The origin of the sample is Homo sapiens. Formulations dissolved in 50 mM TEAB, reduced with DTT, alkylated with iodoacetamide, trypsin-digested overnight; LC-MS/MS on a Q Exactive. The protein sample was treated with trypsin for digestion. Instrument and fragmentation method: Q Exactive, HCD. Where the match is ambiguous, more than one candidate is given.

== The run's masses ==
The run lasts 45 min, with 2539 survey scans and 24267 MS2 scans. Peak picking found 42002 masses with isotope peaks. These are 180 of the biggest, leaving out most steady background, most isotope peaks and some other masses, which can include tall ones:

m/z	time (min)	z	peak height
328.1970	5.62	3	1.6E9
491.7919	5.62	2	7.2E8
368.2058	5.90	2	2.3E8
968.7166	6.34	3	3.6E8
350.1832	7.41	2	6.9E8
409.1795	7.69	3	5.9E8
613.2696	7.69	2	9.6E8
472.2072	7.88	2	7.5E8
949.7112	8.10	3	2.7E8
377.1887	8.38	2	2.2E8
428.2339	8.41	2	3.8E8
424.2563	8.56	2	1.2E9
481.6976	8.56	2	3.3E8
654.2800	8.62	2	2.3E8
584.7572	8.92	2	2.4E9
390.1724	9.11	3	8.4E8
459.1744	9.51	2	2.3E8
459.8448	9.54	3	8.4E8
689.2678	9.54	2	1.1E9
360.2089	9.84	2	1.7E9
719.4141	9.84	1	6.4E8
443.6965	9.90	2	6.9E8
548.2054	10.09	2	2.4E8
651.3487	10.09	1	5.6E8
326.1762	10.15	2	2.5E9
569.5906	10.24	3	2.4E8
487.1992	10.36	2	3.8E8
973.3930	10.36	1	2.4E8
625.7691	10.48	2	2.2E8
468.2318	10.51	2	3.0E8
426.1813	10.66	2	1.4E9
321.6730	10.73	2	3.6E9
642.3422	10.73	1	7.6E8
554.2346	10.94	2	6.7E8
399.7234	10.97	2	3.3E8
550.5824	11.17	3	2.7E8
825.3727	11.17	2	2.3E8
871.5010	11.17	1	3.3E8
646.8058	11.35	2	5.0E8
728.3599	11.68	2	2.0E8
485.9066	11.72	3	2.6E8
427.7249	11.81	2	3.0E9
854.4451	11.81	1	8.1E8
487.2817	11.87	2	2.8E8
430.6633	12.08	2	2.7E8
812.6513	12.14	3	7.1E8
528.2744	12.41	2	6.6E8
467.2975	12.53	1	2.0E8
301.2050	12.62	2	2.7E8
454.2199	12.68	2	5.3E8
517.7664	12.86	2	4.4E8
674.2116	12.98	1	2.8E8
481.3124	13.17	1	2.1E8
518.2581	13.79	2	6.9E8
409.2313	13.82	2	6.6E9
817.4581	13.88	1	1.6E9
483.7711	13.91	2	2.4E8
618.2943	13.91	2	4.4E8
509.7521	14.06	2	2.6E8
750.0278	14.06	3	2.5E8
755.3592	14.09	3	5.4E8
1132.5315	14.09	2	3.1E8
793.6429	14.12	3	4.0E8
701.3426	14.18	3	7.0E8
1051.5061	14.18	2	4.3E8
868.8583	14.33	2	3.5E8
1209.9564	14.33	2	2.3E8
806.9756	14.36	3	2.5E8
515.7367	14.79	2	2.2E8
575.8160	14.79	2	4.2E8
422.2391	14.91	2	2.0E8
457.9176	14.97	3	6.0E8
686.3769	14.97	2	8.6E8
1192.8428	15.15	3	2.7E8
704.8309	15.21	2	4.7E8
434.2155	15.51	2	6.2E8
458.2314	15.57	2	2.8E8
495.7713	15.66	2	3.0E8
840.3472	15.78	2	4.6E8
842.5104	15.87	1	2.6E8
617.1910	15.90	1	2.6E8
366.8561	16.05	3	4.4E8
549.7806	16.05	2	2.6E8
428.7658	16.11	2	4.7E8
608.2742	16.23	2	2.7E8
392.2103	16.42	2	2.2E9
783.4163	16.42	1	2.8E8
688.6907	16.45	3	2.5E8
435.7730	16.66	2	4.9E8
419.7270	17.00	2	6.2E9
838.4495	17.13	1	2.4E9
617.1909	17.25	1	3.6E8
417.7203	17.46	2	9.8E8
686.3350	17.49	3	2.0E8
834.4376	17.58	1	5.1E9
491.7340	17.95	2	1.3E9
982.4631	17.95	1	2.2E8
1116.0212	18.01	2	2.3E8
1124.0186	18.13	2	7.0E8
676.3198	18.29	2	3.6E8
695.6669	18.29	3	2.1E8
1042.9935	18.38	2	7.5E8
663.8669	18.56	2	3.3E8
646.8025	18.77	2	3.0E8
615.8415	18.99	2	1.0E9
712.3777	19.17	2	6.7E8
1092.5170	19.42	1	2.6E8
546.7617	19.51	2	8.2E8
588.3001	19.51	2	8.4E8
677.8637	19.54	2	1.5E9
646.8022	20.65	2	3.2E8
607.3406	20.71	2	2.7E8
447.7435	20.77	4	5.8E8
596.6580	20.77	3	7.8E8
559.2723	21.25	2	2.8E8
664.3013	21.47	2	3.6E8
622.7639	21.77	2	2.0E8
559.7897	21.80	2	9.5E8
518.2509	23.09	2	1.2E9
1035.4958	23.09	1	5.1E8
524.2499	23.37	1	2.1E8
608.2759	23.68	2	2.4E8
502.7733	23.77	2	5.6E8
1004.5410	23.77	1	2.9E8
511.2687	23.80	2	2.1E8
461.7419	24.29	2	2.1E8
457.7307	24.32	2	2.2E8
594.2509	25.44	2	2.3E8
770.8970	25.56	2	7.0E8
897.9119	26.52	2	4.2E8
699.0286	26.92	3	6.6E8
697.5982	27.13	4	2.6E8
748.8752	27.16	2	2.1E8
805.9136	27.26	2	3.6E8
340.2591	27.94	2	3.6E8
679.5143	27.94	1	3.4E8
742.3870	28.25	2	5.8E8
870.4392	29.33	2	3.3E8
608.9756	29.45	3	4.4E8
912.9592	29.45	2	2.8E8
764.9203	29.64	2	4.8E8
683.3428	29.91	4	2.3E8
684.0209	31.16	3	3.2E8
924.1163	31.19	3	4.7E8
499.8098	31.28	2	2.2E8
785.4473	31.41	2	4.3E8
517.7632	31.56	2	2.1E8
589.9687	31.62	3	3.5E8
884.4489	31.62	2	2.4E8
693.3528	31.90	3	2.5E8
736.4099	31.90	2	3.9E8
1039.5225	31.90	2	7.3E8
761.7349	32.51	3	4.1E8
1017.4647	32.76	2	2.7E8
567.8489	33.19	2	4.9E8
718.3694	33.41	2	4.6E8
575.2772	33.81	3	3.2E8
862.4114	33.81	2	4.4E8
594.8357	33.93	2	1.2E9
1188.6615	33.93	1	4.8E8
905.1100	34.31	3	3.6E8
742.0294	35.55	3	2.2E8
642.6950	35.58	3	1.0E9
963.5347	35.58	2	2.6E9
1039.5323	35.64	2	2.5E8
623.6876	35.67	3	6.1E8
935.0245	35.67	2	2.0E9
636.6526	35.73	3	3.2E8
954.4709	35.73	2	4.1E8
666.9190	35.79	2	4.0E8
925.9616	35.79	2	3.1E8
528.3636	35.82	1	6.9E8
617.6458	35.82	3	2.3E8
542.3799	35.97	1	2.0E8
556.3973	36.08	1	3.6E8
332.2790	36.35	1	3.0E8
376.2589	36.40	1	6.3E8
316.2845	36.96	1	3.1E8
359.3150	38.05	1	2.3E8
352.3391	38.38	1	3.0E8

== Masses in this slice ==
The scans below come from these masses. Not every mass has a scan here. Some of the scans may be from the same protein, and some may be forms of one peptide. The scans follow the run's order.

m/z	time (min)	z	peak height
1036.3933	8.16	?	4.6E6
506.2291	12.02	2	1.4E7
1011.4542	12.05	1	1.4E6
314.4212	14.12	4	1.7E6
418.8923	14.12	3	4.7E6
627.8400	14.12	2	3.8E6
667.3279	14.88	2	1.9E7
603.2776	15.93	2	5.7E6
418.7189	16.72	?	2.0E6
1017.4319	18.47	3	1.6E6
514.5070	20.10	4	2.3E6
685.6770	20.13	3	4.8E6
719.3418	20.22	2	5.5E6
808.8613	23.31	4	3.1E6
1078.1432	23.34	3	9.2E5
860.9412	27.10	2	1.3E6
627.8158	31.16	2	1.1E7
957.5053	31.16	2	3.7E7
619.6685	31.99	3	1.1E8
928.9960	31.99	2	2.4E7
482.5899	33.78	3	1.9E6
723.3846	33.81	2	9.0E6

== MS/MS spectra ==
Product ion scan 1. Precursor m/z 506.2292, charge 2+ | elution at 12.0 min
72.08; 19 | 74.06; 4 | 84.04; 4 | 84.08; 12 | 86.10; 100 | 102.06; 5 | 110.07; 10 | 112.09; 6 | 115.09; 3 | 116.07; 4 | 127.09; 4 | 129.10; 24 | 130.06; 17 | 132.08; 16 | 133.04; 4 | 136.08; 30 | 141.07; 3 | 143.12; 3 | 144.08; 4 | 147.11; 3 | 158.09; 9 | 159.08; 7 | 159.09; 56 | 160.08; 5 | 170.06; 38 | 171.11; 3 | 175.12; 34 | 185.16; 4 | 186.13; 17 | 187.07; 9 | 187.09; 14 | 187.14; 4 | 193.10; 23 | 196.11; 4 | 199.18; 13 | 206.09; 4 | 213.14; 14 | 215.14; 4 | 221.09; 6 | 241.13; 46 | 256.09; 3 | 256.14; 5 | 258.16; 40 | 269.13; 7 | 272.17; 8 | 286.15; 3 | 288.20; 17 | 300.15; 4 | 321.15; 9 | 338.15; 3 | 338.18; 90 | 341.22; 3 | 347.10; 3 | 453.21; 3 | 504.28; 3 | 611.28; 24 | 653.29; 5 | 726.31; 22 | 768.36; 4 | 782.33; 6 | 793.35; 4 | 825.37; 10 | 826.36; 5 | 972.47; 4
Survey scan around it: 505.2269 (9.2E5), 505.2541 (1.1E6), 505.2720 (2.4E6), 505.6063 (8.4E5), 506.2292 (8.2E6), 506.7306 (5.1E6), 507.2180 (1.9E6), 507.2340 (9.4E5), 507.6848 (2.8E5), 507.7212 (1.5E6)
Identified fragments:
  72.08 imm. V
  74.06 imm. T
  112.09 imm. R-NH3
  136.08 imm. Y
  158.09 y1-NH3
  159.09 imm. W
  175.12 y1
  258.16 a2
  286.15 b2
  321.15 y2-NH3
  338.18 y2
  453.21 y3
  611.28 y5
  726.31 y6
  825.37 y7
First choice: WVDGTDYR, probability 99%
Source protein: Asialoglycoprotein receptor 2 (ASGR2, P07307)

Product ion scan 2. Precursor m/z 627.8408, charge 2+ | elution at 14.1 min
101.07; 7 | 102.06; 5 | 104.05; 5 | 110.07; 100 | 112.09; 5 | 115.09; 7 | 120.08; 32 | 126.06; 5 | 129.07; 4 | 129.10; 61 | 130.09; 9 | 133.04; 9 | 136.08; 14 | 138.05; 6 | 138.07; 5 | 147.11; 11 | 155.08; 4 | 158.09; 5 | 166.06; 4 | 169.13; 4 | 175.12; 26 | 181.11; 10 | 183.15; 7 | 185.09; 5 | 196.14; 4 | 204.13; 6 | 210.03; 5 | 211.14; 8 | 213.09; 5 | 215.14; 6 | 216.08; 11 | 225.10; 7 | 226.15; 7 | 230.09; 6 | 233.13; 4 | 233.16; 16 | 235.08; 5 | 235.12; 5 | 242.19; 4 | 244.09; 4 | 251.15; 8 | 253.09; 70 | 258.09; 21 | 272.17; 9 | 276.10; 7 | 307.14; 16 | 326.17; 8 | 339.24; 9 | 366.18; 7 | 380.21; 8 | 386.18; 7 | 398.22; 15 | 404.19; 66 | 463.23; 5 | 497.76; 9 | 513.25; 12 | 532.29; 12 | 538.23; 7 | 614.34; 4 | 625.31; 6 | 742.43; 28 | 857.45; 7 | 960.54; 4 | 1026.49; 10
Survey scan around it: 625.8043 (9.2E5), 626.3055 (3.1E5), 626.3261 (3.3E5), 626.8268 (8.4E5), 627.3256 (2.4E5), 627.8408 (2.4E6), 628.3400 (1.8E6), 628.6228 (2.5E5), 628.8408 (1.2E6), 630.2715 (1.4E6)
Identified fragments:
  110.07 imm. H
  120.08 imm. F
  129.10 y1-H2O
  130.09 y1-NH3
  133.04 imm. C(cam)
  147.11 y1
  183.15 internal PI-CO
  185.09 internal DP-CO
  211.14 internal PI
  213.09 internal DP
  225.10 internal HD-CO
  226.15 internal KP
  230.09 internal PC(+57.02)-CO
  233.16 a2
  242.19 internal IK
  251.15 internal LH
  253.09 internal HD
  258.09 internal PC(+57.02)
  307.14 y2
  326.17 internal DPI
  339.24 internal PIK
  366.18 internal LHD
  380.21 b3-H2O
  386.18 y3-H2O
  398.22 b3
  404.19 y3
  463.23 internal LHDP
  497.76 y8++
  513.25 b4
  532.29 y4
  742.43 y6
  857.45 y7
First choice: FLHDPIKPC(+57.02)K, probability 99%
Source protein: Secreted frizzled-related protein 4 (SFRP4, Q6FHJ7)

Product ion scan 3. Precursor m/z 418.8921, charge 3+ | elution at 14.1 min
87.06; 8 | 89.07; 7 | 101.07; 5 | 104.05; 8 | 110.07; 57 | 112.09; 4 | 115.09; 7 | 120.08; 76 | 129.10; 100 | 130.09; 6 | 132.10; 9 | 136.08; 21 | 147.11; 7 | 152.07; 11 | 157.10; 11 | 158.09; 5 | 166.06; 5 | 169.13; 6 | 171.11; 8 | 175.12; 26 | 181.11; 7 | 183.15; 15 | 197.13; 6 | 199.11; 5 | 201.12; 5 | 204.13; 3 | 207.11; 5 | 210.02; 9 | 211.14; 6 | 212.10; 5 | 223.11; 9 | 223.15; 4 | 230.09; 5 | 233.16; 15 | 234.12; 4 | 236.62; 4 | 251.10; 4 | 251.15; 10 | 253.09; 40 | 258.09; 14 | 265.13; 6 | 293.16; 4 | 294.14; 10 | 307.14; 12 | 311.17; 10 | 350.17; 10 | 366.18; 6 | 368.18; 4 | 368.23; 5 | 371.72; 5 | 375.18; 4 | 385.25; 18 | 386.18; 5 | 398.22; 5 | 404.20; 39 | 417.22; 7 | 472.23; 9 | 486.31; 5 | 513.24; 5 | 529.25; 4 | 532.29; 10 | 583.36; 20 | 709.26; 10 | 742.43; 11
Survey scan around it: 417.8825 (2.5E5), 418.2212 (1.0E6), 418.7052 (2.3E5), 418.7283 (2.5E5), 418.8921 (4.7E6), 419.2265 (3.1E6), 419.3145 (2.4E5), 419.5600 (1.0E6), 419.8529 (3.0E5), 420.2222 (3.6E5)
The same neutral mass as scan 2, at another charge and at about the same time. Shared peaks include scan 2's b3, b4, y1, y2, y3, y4 and y6.
Identified fragments:
  110.07 imm. H
  120.08 imm. F
  129.10 y1-H2O
  130.09 y1-NH3
  147.11 y1
  233.16 a2
  307.14 y2
  366.18 internal LHD
  371.72 y6++
  386.18 y3-H2O
  398.22 b3
  404.20 y3
  513.24 b4
  532.29 y4
  742.43 y6
First choice: FLHDPIKPC(+57.02)K, probability 99%
Source protein: Secreted frizzled-related protein 4 (SFRP4, Q6FHJ7)

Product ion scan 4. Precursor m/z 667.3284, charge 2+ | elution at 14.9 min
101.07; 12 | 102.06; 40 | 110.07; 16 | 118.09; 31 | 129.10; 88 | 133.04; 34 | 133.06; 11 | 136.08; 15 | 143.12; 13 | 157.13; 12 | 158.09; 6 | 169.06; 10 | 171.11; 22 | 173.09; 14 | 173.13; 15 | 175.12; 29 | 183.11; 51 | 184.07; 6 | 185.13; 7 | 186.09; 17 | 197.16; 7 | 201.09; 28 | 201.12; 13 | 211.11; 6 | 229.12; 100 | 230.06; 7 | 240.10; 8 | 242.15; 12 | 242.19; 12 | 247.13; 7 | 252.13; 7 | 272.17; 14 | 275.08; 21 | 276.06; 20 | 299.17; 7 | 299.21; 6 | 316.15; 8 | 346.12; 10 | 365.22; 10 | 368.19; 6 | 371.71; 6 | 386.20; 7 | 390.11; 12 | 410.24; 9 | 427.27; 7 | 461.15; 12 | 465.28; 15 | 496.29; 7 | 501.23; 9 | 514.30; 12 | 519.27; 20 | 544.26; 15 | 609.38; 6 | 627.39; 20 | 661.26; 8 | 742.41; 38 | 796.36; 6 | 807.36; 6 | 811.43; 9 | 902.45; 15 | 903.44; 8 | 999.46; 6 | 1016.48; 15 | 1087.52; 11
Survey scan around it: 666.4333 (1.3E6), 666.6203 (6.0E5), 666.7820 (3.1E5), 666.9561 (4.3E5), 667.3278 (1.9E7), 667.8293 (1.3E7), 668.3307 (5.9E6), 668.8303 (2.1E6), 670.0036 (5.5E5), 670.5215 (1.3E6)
Identified fragments:
  101.07 imm. Q
  102.06 imm. E
  118.09 y1
  133.04 imm. C(cam)
  229.12 y2-H2O
  242.19 b2
  247.13 y2
  299.17 internal LGQ
  299.21 b3
  316.15 internal SLD
  346.12 internal C(+57.02)NA
  371.71 b7++
  386.20 internal LGQS
  390.11 internal DC(+57.02)N
  410.24 b4-NH3
  427.27 b4
  461.15 internal DC(+57.02)NA
  496.29 b5-H2O
  514.30 b5
  544.26 b10++
  609.38 b6-H2O
  627.39 b6
  742.41 b7
  902.45 b8
  999.46 b9-NH3
  1016.48 b9
  1087.52 b10
First choice: KLGQSLDC(+57.02)NAEV, probability 99%
Source protein: Kininogen-1 (KNG1, P01042)

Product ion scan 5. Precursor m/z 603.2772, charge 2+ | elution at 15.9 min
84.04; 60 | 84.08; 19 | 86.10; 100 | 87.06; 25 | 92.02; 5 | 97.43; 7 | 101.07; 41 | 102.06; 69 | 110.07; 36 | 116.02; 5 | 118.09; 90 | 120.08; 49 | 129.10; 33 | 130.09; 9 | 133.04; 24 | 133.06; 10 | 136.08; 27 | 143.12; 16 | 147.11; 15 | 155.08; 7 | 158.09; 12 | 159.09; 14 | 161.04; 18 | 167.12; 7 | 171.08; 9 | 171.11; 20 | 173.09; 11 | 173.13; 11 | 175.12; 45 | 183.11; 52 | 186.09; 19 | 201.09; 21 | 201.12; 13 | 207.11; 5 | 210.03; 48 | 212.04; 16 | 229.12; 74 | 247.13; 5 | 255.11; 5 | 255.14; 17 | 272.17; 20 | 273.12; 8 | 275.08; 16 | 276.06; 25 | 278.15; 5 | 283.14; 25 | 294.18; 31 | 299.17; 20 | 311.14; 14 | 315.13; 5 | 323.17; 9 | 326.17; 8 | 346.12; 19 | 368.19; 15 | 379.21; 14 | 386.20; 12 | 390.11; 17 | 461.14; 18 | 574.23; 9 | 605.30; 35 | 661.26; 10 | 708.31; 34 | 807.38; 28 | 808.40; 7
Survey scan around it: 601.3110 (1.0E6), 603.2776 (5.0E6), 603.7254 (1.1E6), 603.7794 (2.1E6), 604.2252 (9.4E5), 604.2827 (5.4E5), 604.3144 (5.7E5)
Against scan 4, this peptide measures about 128.10 Da lighter. Recurring here: scan 4's y1 and y2. Shifted by that mass: that scan's b4 to 299.17 (b3 here), b5 to 386.20 (b4 here).
Identified fragments:
  84.04 imm. E-H2O
  86.10 imm. L/I
  87.06 imm. N
  101.07 imm. Q
  102.06 imm. E
  118.09 y1
  133.04 imm. C(cam)
  143.12 a2
  171.11 b2
  229.12 y2-H2O
  247.13 y2
  255.11 internal GQS-H2O
  273.12 internal GQS
  299.17 b3
  315.13 internal NAE
  346.12 internal C(+57.02)NA
  368.19 b4-H2O
  386.20 b4
  390.11 internal DC(+57.02)N
  461.14 internal DC(+57.02)NA
  574.23 y5-H2O
First choice: LGQSLDC(+57.02)NAEV, probability 99%
Source protein: Kininogen-1 (KNG1, P01042)

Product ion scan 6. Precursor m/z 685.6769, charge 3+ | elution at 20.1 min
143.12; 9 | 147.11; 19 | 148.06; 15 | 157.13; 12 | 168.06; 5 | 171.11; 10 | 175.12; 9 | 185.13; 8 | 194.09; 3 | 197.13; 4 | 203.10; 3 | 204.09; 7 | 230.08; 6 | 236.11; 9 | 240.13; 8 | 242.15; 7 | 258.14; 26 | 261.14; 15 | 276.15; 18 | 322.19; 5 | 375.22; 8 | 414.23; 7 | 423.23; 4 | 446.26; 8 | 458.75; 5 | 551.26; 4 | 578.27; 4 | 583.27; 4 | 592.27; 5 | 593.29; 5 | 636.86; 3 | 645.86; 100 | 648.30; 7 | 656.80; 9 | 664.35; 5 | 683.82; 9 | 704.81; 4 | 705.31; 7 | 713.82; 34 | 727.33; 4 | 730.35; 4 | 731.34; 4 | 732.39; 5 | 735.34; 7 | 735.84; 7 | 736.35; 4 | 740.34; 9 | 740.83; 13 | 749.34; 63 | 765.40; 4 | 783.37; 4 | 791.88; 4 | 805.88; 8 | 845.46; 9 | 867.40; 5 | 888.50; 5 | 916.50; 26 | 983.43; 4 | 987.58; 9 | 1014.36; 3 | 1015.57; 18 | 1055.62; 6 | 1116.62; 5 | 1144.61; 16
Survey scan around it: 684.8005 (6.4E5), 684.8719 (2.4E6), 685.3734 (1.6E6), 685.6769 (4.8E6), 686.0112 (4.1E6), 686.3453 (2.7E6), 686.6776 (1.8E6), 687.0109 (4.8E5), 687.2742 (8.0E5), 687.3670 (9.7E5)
Identified fragments:
  148.06 y1
  261.14 y2
  583.27 b10-H2O++
  592.27 b10++
  593.29 b5
  656.80 b11++
  704.81 b12-H2O++
  705.31 b12-NH3++
  713.82 b12++
  730.35 b6
  740.34 b13-H2O++
  740.83 b13-NH3++
  749.34 b13++
  805.88 b14++
  867.40 b7
First choice: MPNHLHHSTQENAILAIE, probability 99%
Source protein: Secreted frizzled-related protein 4 (SFRP4, Q6FHJ7)

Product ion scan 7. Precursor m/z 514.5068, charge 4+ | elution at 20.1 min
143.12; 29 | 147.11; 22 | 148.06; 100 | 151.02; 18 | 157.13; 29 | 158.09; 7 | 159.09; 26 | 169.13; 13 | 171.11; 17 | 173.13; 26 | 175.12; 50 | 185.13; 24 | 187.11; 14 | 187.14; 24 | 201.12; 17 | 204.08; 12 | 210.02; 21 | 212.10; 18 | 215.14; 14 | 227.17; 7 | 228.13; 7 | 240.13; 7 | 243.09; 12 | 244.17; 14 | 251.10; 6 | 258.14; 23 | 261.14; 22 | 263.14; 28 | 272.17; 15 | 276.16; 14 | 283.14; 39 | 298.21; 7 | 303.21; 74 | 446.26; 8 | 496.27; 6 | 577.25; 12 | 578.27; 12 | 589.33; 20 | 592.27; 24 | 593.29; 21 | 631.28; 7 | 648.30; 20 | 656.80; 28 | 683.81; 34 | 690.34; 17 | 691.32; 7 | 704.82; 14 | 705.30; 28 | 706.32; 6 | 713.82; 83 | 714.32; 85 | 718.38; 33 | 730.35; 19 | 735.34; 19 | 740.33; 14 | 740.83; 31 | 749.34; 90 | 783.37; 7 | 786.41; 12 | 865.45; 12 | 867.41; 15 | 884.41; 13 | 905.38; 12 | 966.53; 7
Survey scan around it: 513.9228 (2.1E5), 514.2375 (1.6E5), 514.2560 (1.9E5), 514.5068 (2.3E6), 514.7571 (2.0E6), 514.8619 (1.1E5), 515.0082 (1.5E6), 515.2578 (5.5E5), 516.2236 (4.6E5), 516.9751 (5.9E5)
Same neutral mass as scan 6, at another charge and at about the same time. Shared peaks include scan 6's b6, b7, b10++, b11++, b12++, b13++, y1 and y2.
Identified fragments:
  148.06 y1
  261.14 y2
  298.21 internal AIL
  592.27 b10++
  593.29 b5
  656.80 b11++
  704.82 b12-H2O++
  705.30 b12-NH3++
  713.82 b12++
  714.32 b12++ isotope
  730.35 b6
  740.33 b13-H2O++
  740.83 b13-NH3++
  749.34 b13++
  867.41 b7
First choice: MPNHLHHSTQENAILAIE, probability 99%
Source protein: Secreted frizzled-related protein 4 (SFRP4, Q6FHJ7)

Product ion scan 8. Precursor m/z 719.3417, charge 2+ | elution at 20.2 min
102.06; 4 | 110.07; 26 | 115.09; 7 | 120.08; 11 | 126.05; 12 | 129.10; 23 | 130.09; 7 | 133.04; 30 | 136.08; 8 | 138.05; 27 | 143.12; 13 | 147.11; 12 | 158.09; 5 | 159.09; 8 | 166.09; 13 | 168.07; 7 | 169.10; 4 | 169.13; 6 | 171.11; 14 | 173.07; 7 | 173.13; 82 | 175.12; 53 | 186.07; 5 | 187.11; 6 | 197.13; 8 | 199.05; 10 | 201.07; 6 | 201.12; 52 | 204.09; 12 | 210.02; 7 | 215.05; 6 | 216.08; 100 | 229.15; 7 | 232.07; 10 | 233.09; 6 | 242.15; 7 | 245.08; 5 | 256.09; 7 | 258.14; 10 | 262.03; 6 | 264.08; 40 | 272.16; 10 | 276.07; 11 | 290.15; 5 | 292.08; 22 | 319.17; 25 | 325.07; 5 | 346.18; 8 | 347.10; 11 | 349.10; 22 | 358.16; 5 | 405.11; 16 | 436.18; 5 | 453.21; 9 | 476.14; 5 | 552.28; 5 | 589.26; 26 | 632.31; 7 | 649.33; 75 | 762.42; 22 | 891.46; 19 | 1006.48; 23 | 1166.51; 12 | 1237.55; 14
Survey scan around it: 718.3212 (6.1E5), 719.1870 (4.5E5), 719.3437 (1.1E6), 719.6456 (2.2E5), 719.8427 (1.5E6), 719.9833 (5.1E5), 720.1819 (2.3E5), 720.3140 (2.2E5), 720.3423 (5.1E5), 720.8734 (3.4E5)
Identified fragments:
  102.06 imm. E
  133.04 imm. C(cam)
  136.08 imm. Y
  158.09 y1-NH3
  173.13 a2
  175.12 y1
  201.12 b2
  272.16 b3
  290.15 y2
  347.10 internal AC(+57.02)D
  358.16 internal DEL
  405.11 internal C(+57.02)DE
  436.18 y3-NH3
  453.21 y3
  476.14 internal AC(+57.02)DE
  552.28 y4
  632.31 y5-NH3
  649.33 y5
  762.42 y6
  891.46 y7
  1006.48 y8
  1166.51 y9
  1237.55 y10
First choice: SLAC(+57.02)DELPVYDR, probability 99%
Source protein: Secreted frizzled-related protein 4 (SFRP4, Q6FHJ7)

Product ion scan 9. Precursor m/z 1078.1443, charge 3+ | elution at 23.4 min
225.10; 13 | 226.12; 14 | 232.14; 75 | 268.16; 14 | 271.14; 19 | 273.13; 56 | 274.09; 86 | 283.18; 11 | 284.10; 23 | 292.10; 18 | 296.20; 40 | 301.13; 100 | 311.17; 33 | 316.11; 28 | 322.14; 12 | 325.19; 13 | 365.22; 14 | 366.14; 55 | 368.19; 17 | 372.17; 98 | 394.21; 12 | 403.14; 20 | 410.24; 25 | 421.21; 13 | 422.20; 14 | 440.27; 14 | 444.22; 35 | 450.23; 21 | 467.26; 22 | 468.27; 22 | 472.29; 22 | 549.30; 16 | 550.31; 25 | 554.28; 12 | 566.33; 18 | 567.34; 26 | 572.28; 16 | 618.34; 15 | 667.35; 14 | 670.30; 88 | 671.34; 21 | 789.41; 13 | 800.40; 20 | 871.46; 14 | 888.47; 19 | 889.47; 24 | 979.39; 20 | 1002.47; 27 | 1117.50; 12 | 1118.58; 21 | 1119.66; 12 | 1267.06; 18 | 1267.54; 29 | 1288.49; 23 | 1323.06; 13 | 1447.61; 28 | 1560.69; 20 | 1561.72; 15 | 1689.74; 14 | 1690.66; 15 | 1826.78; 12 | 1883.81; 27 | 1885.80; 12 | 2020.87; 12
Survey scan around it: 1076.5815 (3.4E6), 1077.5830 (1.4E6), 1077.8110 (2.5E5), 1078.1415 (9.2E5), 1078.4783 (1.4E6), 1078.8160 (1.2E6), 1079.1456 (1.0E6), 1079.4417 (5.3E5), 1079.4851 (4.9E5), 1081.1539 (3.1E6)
Identified fragments:
  232.14 y2
  273.13 a2
  284.10 b2-NH3
  301.13 b2
  325.19 internal VQP
  372.17 b3
  444.22 y4
  450.23 y8++
  572.28 b5
  671.34 y6
  1002.47 y9
  1117.50 y10
  1447.61 y14
  1560.69 y15
  1689.74 y16
  1826.78 y17
  1883.81 y18
  2020.87 y19
First choice: NWAVTQPDNWHGHELGGSEDCVEVQPDGR, probability 99%
Source protein: Asialoglycoprotein receptor 2 (ASGR2, P07307)

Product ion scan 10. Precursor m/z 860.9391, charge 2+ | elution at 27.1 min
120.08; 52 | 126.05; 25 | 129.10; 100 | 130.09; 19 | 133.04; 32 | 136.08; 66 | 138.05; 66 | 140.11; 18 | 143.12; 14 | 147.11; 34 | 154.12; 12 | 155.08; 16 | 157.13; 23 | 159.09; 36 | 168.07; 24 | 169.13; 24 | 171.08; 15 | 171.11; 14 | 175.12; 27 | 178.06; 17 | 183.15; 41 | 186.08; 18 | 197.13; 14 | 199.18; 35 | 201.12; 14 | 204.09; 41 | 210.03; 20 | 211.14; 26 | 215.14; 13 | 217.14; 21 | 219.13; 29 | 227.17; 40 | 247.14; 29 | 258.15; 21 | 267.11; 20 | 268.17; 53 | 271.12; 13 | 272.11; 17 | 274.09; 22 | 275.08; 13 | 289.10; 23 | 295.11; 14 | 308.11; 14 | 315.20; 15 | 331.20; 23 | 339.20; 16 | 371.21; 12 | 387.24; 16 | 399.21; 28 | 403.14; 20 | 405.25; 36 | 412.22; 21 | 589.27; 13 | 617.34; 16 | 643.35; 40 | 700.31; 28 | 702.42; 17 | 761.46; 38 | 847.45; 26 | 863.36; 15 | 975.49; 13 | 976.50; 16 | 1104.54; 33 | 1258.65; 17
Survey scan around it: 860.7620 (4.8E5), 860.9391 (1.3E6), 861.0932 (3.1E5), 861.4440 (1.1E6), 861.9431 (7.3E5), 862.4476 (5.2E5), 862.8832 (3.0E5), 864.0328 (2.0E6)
Identified fragments:
  133.04 imm. C(cam)
  136.08 imm. Y
  201.12 y2-H2O
  219.13 y2
  387.24 b3-H2O
  405.25 b3
  617.34 y6
  702.42 b6
  976.50 b8
  1104.54 b9
First choice: KIYPTVNC(+57.02)QPLGMIS, probability 80%
Source protein: Kininogen-1 (KNG1, P01042), if the peptide is right

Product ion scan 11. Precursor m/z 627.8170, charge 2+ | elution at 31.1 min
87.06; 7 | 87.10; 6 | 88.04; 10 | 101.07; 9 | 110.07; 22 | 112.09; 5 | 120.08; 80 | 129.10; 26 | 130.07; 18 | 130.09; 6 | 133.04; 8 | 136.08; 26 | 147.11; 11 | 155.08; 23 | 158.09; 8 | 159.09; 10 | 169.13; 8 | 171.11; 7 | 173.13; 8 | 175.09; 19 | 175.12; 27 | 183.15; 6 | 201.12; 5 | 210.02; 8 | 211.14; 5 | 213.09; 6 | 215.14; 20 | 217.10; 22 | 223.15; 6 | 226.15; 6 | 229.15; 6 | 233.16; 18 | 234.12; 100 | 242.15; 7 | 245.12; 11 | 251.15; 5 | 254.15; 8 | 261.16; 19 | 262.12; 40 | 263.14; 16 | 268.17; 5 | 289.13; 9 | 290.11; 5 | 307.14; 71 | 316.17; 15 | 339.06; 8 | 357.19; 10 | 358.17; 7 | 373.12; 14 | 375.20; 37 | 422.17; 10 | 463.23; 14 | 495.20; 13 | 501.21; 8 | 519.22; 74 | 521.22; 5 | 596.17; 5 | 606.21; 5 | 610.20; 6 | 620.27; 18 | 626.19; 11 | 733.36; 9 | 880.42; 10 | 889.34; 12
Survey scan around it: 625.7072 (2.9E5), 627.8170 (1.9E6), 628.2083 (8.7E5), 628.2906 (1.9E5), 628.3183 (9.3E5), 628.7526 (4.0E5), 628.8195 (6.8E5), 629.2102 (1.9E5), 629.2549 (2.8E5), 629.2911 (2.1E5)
Identified fragments:
  87.06 a1
  88.04 imm. D
  120.08 imm. F
  129.10 y1-H2O
  130.09 y1-NH3
  133.04 imm. C(cam)
  147.11 y1
  213.09 internal PD
  215.14 internal LT
  233.16 internal FL-CO
  234.12 a2
  261.16 internal FL
  262.12 b2
  289.13 y2-H2O
  307.14 y2
  357.19 b3-H2O
  358.17 b3-NH3
  373.12 internal PDC(+57.02)
  375.20 b3
  422.17 y3
  501.21 y4-H2O
  519.22 y4
  620.27 y5
  733.36 y6
  880.42 y7
First choice: NFLFLTPDC(+57.02)K, probability 99%
Source protein: Kininogen-1 (KNG1, P01042)

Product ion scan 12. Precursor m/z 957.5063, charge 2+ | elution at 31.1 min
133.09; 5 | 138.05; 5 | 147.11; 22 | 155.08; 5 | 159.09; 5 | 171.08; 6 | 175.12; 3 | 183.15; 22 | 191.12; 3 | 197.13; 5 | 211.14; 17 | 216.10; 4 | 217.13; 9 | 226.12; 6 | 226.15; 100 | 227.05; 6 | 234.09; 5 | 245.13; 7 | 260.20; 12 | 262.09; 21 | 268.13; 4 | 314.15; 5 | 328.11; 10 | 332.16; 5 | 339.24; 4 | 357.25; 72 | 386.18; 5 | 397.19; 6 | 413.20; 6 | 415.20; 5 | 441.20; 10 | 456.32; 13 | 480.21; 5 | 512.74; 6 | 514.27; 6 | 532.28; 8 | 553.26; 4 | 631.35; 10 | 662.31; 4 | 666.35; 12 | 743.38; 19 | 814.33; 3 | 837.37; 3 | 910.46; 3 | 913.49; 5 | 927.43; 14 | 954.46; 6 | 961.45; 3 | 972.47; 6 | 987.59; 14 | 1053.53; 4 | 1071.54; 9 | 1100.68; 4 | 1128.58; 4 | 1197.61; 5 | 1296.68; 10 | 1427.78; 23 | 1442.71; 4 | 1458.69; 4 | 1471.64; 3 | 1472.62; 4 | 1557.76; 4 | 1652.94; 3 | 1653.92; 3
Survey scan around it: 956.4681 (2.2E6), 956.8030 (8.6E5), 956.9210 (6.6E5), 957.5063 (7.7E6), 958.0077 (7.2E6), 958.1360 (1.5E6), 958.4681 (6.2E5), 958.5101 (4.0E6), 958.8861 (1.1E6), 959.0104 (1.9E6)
Identified fragments:
  147.11 y1
  234.09 a2
  260.20 y2
  262.09 b2
  314.15 internal PFS-H2O
  328.11 internal PDD
  332.16 internal PFS
  339.24 y3-H2O
  357.25 y3
  386.18 internal C(+57.02)PK
  441.20 internal PDDL
  456.32 y4
  512.74 b9++
  532.28 internal PFSTV
  553.26 internal PKPDD
  631.35 internal PFSTVV
  814.33 b7
  927.43 b8
  987.59 y9
  1100.68 y10
  1427.78 y13
  1458.69 b13
  1557.76 b14
First choice: TC(+57.02)PKPDDLPFSTVVPLK, probability 99%
Source protein: Beta-2-glycoprotein 1 (APOH, P02749)

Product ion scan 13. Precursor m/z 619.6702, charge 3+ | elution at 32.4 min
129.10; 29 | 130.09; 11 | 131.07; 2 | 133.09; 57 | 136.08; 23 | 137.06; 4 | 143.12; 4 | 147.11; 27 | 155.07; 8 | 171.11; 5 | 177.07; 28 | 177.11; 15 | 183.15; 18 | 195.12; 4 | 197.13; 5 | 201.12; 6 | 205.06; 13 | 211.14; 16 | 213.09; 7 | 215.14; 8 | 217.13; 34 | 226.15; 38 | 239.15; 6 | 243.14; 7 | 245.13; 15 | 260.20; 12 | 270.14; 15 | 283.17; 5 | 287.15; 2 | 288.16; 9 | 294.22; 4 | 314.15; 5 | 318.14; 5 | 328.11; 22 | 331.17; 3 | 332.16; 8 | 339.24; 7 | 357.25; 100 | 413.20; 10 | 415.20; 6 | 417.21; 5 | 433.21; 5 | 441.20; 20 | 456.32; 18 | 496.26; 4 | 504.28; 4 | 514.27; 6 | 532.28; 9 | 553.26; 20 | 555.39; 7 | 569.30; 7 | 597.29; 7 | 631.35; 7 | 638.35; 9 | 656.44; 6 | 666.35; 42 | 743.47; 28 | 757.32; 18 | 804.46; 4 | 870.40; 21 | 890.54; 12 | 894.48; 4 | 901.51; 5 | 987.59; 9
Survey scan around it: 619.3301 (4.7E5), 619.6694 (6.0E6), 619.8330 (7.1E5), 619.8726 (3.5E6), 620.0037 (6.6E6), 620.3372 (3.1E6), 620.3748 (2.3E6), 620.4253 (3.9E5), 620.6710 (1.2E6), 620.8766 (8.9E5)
Compared with scan 12, this peptide measures about 57.01 Da lighter. The peaks in common include that scan's y1, y2, y3, y4 and y9. Shifted by that mass: scan 12's b7 to 757.32, b8 to 870.40.
Identified fragments:
  129.10 y1-H2O
  130.09 y1-NH3
  147.11 y1
  177.07 a2
  205.06 b2
  260.20 y2
  270.14 internal STV-H2O
  288.16 internal STV
  314.15 internal PFS-H2O
  328.11 internal PDD
  332.16 internal PFS
  339.24 y3-H2O
  357.25 y3
  433.21 internal PFST
  441.20 internal PDDL
  456.32 y4
  532.28 internal PFSTV
  553.26 internal PKPDD
  555.39 y5
  631.35 internal PFSTVV
  656.44 y6
  666.35 internal PKPDDL
  743.47 y7
  757.32 b7
  870.40 b8
  890.54 y8
  987.59 y9
First choice: TCPKPDDLPFSTVVPLK, probability 99%
Source protein: Beta-2-glycoprotein 1 (APOH, P02749)

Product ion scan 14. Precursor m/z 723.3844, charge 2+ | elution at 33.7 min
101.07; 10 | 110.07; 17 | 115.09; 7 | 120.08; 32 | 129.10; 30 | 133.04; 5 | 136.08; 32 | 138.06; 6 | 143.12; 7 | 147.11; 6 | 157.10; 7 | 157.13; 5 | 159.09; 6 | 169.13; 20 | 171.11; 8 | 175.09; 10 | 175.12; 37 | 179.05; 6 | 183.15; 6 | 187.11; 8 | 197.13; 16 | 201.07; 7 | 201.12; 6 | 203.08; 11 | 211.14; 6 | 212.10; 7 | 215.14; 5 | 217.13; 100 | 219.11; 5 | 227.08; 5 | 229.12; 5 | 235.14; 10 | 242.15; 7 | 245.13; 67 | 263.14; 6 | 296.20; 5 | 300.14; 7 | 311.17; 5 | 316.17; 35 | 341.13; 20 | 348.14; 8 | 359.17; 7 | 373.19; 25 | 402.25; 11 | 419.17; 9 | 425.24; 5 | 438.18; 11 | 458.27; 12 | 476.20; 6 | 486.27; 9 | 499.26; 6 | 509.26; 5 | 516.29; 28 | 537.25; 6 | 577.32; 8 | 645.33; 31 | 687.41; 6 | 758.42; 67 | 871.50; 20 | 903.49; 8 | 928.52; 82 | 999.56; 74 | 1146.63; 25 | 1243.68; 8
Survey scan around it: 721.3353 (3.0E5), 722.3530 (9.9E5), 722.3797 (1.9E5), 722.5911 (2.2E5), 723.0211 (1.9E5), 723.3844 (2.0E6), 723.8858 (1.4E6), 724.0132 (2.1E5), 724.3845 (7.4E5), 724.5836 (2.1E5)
Identified fragments:
  120.08 imm. F
  143.12 internal GI-CO
  171.11 internal GI
  175.09 a2
  175.12 y1
  201.07 internal CP
  203.08 b2
  217.13 internal PF-CO
  219.11 internal FA
  242.15 internal AGI
  245.13 internal PF
  300.14 b3
  316.17 internal PFA
  348.14 internal CPF
  373.19 internal PFAG
  402.25 y4
  486.27 internal PFAGI
  499.26 y5-NH3
  516.29 y5
  645.33 y6
  758.42 y7
  871.50 y8
  928.52 y9
  999.56 y10
  1146.63 y11
  1243.68 y12
First choice: VCPFAGILENGAVR, probability 99%
Source protein: Beta-2-glycoprotein 1 (APOH, P02749)

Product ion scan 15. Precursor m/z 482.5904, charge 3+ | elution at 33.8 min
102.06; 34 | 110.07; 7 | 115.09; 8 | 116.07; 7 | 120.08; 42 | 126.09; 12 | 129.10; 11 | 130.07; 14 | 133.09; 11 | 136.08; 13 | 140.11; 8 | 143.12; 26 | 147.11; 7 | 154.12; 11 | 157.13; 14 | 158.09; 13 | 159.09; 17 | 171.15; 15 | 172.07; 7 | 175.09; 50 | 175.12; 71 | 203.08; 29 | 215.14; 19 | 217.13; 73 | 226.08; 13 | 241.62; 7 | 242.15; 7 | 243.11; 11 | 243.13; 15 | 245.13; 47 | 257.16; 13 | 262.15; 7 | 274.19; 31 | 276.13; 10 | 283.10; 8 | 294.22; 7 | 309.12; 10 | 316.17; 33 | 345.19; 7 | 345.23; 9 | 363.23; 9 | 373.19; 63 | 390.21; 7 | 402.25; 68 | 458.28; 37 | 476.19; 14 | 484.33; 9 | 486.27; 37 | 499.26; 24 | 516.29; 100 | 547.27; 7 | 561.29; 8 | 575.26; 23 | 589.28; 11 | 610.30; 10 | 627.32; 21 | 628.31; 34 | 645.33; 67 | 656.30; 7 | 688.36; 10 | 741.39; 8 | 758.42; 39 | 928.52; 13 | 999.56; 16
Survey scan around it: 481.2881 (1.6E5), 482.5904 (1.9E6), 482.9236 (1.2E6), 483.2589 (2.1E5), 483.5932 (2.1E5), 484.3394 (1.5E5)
The same neutral mass as scan 14, in a different charge state and at about the same time. Recurring here: scan 14's b2, y1, y4, y5, y6, y7, y9 and y10.
Identified fragments:
  102.06 imm. E
  120.08 imm. F
  158.09 y1-NH3
  172.07 internal NG
  175.09 a2
  175.12 y1
  203.08 b2
  215.14 internal LE-CO
  217.13 internal PF-CO
  242.15 internal AGI
  243.11 internal NGA
  243.13 internal LE
  245.13 internal PF
  257.16 y2-NH3
  274.19 y2
  276.13 internal FAG
  316.17 internal PFA
  345.23 y3
  373.19 internal PFAG
  402.25 y4
  486.27 internal PFAGI
  499.26 y5-NH3
  516.29 y5
  547.27 a6
  575.26 b6
  627.32 y6-H2O
  628.31 y6-NH3
  645.33 y6
  688.36 b7
  741.39 y7-NH3
  758.42 y7
  928.52 y9
  999.56 y10
First choice: VCPFAGILENGAVR, probability 99%
Source protein: Beta-2-glycoprotein 1 (APOH, P02749)

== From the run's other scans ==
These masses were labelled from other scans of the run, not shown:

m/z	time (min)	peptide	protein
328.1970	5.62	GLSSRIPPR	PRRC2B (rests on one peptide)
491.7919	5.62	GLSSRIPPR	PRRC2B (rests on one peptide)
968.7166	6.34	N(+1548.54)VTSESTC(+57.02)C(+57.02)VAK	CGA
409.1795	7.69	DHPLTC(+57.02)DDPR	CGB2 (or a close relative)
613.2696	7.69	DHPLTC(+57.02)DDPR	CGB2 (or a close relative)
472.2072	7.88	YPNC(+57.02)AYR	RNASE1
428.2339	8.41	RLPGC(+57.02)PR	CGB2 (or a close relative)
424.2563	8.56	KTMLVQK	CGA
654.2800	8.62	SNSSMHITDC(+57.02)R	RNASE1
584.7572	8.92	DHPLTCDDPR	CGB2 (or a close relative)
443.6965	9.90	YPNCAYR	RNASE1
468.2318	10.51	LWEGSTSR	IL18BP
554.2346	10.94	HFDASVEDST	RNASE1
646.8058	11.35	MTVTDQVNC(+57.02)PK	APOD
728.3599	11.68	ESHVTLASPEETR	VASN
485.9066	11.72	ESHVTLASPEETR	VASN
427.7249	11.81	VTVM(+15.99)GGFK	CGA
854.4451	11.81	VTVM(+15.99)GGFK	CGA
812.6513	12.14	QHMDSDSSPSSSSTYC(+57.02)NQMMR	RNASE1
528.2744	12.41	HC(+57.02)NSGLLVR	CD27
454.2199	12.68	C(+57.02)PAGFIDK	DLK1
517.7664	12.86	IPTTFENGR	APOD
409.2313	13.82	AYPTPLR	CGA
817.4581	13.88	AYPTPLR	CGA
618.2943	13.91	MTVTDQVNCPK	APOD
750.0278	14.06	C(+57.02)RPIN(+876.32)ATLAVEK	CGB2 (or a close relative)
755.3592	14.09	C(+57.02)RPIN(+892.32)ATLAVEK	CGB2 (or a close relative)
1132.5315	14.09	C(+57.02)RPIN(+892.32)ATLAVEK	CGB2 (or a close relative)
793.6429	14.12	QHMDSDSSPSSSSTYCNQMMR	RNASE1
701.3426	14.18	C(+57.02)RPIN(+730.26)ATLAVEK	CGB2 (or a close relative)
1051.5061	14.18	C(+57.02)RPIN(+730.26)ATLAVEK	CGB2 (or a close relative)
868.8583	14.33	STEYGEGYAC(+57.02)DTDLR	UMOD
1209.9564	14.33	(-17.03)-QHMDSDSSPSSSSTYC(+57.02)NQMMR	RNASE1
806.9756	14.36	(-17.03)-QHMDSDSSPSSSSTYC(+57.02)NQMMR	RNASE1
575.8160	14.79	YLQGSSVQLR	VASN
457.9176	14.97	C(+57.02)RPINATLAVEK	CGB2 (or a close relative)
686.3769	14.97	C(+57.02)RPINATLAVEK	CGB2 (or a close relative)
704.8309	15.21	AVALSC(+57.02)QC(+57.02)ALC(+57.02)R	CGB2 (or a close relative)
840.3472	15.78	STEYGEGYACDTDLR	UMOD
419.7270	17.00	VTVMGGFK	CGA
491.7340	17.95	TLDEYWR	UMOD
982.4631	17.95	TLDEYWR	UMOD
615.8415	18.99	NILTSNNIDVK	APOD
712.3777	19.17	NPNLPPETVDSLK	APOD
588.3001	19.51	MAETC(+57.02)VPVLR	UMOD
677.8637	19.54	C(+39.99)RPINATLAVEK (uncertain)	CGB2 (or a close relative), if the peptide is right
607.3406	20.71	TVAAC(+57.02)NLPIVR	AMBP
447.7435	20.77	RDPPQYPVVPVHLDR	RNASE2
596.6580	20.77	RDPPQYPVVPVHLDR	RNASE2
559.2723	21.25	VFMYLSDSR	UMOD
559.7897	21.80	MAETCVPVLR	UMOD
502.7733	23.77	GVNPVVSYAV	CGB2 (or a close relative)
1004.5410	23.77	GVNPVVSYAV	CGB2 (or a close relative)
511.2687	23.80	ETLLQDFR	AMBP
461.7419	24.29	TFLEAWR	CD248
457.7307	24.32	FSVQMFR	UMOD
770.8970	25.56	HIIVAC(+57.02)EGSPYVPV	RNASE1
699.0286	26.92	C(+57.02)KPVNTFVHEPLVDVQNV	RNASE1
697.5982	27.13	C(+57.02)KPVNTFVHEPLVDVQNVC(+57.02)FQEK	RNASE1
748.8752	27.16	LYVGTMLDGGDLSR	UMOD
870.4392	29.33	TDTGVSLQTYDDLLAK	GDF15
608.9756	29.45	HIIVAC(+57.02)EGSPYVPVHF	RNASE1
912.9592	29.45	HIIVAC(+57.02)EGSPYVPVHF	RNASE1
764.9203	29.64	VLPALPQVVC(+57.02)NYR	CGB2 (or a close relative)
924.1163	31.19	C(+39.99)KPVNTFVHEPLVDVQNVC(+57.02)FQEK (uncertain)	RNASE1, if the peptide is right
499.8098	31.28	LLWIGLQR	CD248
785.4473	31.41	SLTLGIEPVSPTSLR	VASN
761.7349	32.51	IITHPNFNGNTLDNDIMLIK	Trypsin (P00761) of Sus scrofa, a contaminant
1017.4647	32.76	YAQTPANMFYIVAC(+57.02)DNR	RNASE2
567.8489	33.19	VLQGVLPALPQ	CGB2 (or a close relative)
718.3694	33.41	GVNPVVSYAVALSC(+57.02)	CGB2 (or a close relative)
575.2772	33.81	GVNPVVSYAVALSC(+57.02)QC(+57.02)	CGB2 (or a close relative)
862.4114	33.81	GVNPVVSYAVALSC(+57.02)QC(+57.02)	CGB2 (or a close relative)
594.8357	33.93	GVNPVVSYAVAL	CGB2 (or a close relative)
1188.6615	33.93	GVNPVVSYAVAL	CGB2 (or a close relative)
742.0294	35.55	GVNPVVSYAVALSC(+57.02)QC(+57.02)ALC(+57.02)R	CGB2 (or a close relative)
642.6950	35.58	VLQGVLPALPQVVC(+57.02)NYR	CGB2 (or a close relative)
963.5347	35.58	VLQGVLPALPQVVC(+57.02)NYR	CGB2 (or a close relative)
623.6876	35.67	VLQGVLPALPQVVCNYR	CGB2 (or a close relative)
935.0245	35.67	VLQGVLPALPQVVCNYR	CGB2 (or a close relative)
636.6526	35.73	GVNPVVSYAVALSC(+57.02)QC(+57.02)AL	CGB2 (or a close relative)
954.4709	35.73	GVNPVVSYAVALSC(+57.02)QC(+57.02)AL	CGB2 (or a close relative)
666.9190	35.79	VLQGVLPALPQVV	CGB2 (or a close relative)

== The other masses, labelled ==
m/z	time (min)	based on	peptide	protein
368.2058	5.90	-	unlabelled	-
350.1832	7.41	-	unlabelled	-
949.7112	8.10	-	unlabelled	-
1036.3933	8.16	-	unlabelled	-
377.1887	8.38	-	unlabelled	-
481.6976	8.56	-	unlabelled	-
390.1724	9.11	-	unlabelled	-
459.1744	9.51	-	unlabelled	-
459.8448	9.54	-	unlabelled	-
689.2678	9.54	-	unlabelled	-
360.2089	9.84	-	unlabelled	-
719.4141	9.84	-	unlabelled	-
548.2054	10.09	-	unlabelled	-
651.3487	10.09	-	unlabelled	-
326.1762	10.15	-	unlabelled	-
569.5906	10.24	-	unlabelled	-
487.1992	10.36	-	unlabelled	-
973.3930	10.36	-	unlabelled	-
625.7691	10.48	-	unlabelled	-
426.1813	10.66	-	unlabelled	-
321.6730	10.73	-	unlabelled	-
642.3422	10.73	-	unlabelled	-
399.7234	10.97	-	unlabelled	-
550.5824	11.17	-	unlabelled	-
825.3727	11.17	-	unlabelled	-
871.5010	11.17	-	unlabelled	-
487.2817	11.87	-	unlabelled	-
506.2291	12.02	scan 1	WVDGTDYR	ASGR2
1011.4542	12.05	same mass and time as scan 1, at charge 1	WVDGTDYR	ASGR2
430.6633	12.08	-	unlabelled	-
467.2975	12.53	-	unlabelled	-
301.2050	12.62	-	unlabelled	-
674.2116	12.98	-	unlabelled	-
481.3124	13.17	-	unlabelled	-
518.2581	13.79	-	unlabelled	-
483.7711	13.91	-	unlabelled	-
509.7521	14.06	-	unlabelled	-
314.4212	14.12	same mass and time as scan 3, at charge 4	FLHDPIKPC(+57.02)K	SFRP4
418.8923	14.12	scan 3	FLHDPIKPC(+57.02)K	SFRP4
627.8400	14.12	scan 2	FLHDPIKPC(+57.02)K	SFRP4
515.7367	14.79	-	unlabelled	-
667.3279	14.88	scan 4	KLGQSLDC(+57.02)NAEV	KNG1
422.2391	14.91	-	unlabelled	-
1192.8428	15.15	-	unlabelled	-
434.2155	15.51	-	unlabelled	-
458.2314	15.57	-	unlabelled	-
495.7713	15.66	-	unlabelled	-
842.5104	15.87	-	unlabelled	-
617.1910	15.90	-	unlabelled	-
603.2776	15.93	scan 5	LGQSLDC(+57.02)NAEV	KNG1
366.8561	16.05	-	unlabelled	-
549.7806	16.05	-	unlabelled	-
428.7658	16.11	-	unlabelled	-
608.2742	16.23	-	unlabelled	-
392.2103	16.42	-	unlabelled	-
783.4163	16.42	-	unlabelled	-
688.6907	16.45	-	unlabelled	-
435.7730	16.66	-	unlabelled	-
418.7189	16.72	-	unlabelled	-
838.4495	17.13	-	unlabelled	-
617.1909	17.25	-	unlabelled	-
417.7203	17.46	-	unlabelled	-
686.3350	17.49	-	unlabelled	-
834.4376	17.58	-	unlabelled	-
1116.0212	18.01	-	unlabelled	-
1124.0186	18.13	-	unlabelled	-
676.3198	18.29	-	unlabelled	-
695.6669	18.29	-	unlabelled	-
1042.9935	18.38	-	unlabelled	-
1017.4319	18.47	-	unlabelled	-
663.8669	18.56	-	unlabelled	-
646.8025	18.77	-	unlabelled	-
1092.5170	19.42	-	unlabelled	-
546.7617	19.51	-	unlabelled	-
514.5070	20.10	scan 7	MPNHLHHSTQENAILAIE	SFRP4
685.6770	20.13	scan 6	MPNHLHHSTQENAILAIE	SFRP4
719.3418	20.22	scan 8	SLAC(+57.02)DELPVYDR	SFRP4
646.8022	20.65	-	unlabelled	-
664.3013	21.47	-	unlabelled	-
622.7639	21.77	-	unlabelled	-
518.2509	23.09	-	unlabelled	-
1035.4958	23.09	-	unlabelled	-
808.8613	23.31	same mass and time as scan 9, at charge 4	NWAVTQPDNWHGHELGGSEDCVEVQPDGR	ASGR2
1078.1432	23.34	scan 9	NWAVTQPDNWHGHELGGSEDCVEVQPDGR	ASGR2
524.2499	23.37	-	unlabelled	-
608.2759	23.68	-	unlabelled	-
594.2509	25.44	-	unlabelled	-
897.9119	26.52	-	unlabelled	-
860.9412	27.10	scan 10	KIYPTVNC(+57.02)QPLGMIS (uncertain)	KNG1, if the peptide is right
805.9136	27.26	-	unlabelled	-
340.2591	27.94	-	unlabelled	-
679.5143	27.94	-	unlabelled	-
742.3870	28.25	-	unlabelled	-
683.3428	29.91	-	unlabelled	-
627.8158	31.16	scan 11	NFLFLTPDC(+57.02)K	KNG1
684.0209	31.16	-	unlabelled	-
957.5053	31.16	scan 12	TC(+57.02)PKPDDLPFSTVVPLK	APOH
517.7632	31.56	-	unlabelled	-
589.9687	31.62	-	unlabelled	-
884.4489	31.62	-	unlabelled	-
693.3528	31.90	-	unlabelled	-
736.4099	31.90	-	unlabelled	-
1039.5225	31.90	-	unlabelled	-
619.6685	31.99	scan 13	TCPKPDDLPFSTVVPLK	APOH
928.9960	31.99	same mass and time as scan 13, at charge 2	TCPKPDDLPFSTVVPLK	APOH
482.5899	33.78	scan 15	VCPFAGILENGAVR	APOH
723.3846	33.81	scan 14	VCPFAGILENGAVR	APOH
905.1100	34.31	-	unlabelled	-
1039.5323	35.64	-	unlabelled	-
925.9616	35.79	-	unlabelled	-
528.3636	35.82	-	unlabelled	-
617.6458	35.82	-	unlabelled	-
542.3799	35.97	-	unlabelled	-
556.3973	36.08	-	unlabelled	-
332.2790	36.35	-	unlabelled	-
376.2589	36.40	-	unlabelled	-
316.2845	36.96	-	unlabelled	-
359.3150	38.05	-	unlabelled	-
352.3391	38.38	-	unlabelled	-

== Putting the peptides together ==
- Scans 1 and 9: 2 peptides of Asialoglycoprotein receptor 2 (ASGR2, P07307). These scans cover residues 246-253 and 258-286 of its 311 residues.
- Scans 2, 3, 6, 7 and 8: 3 peptides of Secreted frizzled-related protein 4 (SFRP4, Q6FHJ7). These scans cover residues 42-59, 89-98 and 122-133 of its 346 residues.
- Scans 4, 5 and 11: 3 peptides of Kininogen-1 (KNG1, P01042). These scans cover residues 210-219 and 344-355 of its 644 residues. Scan 10 may belong here too.
- Scans 12, 13, 14 and 15: 2 peptides of Beta-2-glycoprotein 1 (APOH, P02749). These scans cover residues 22-38 and 83-96 of its 345 residues.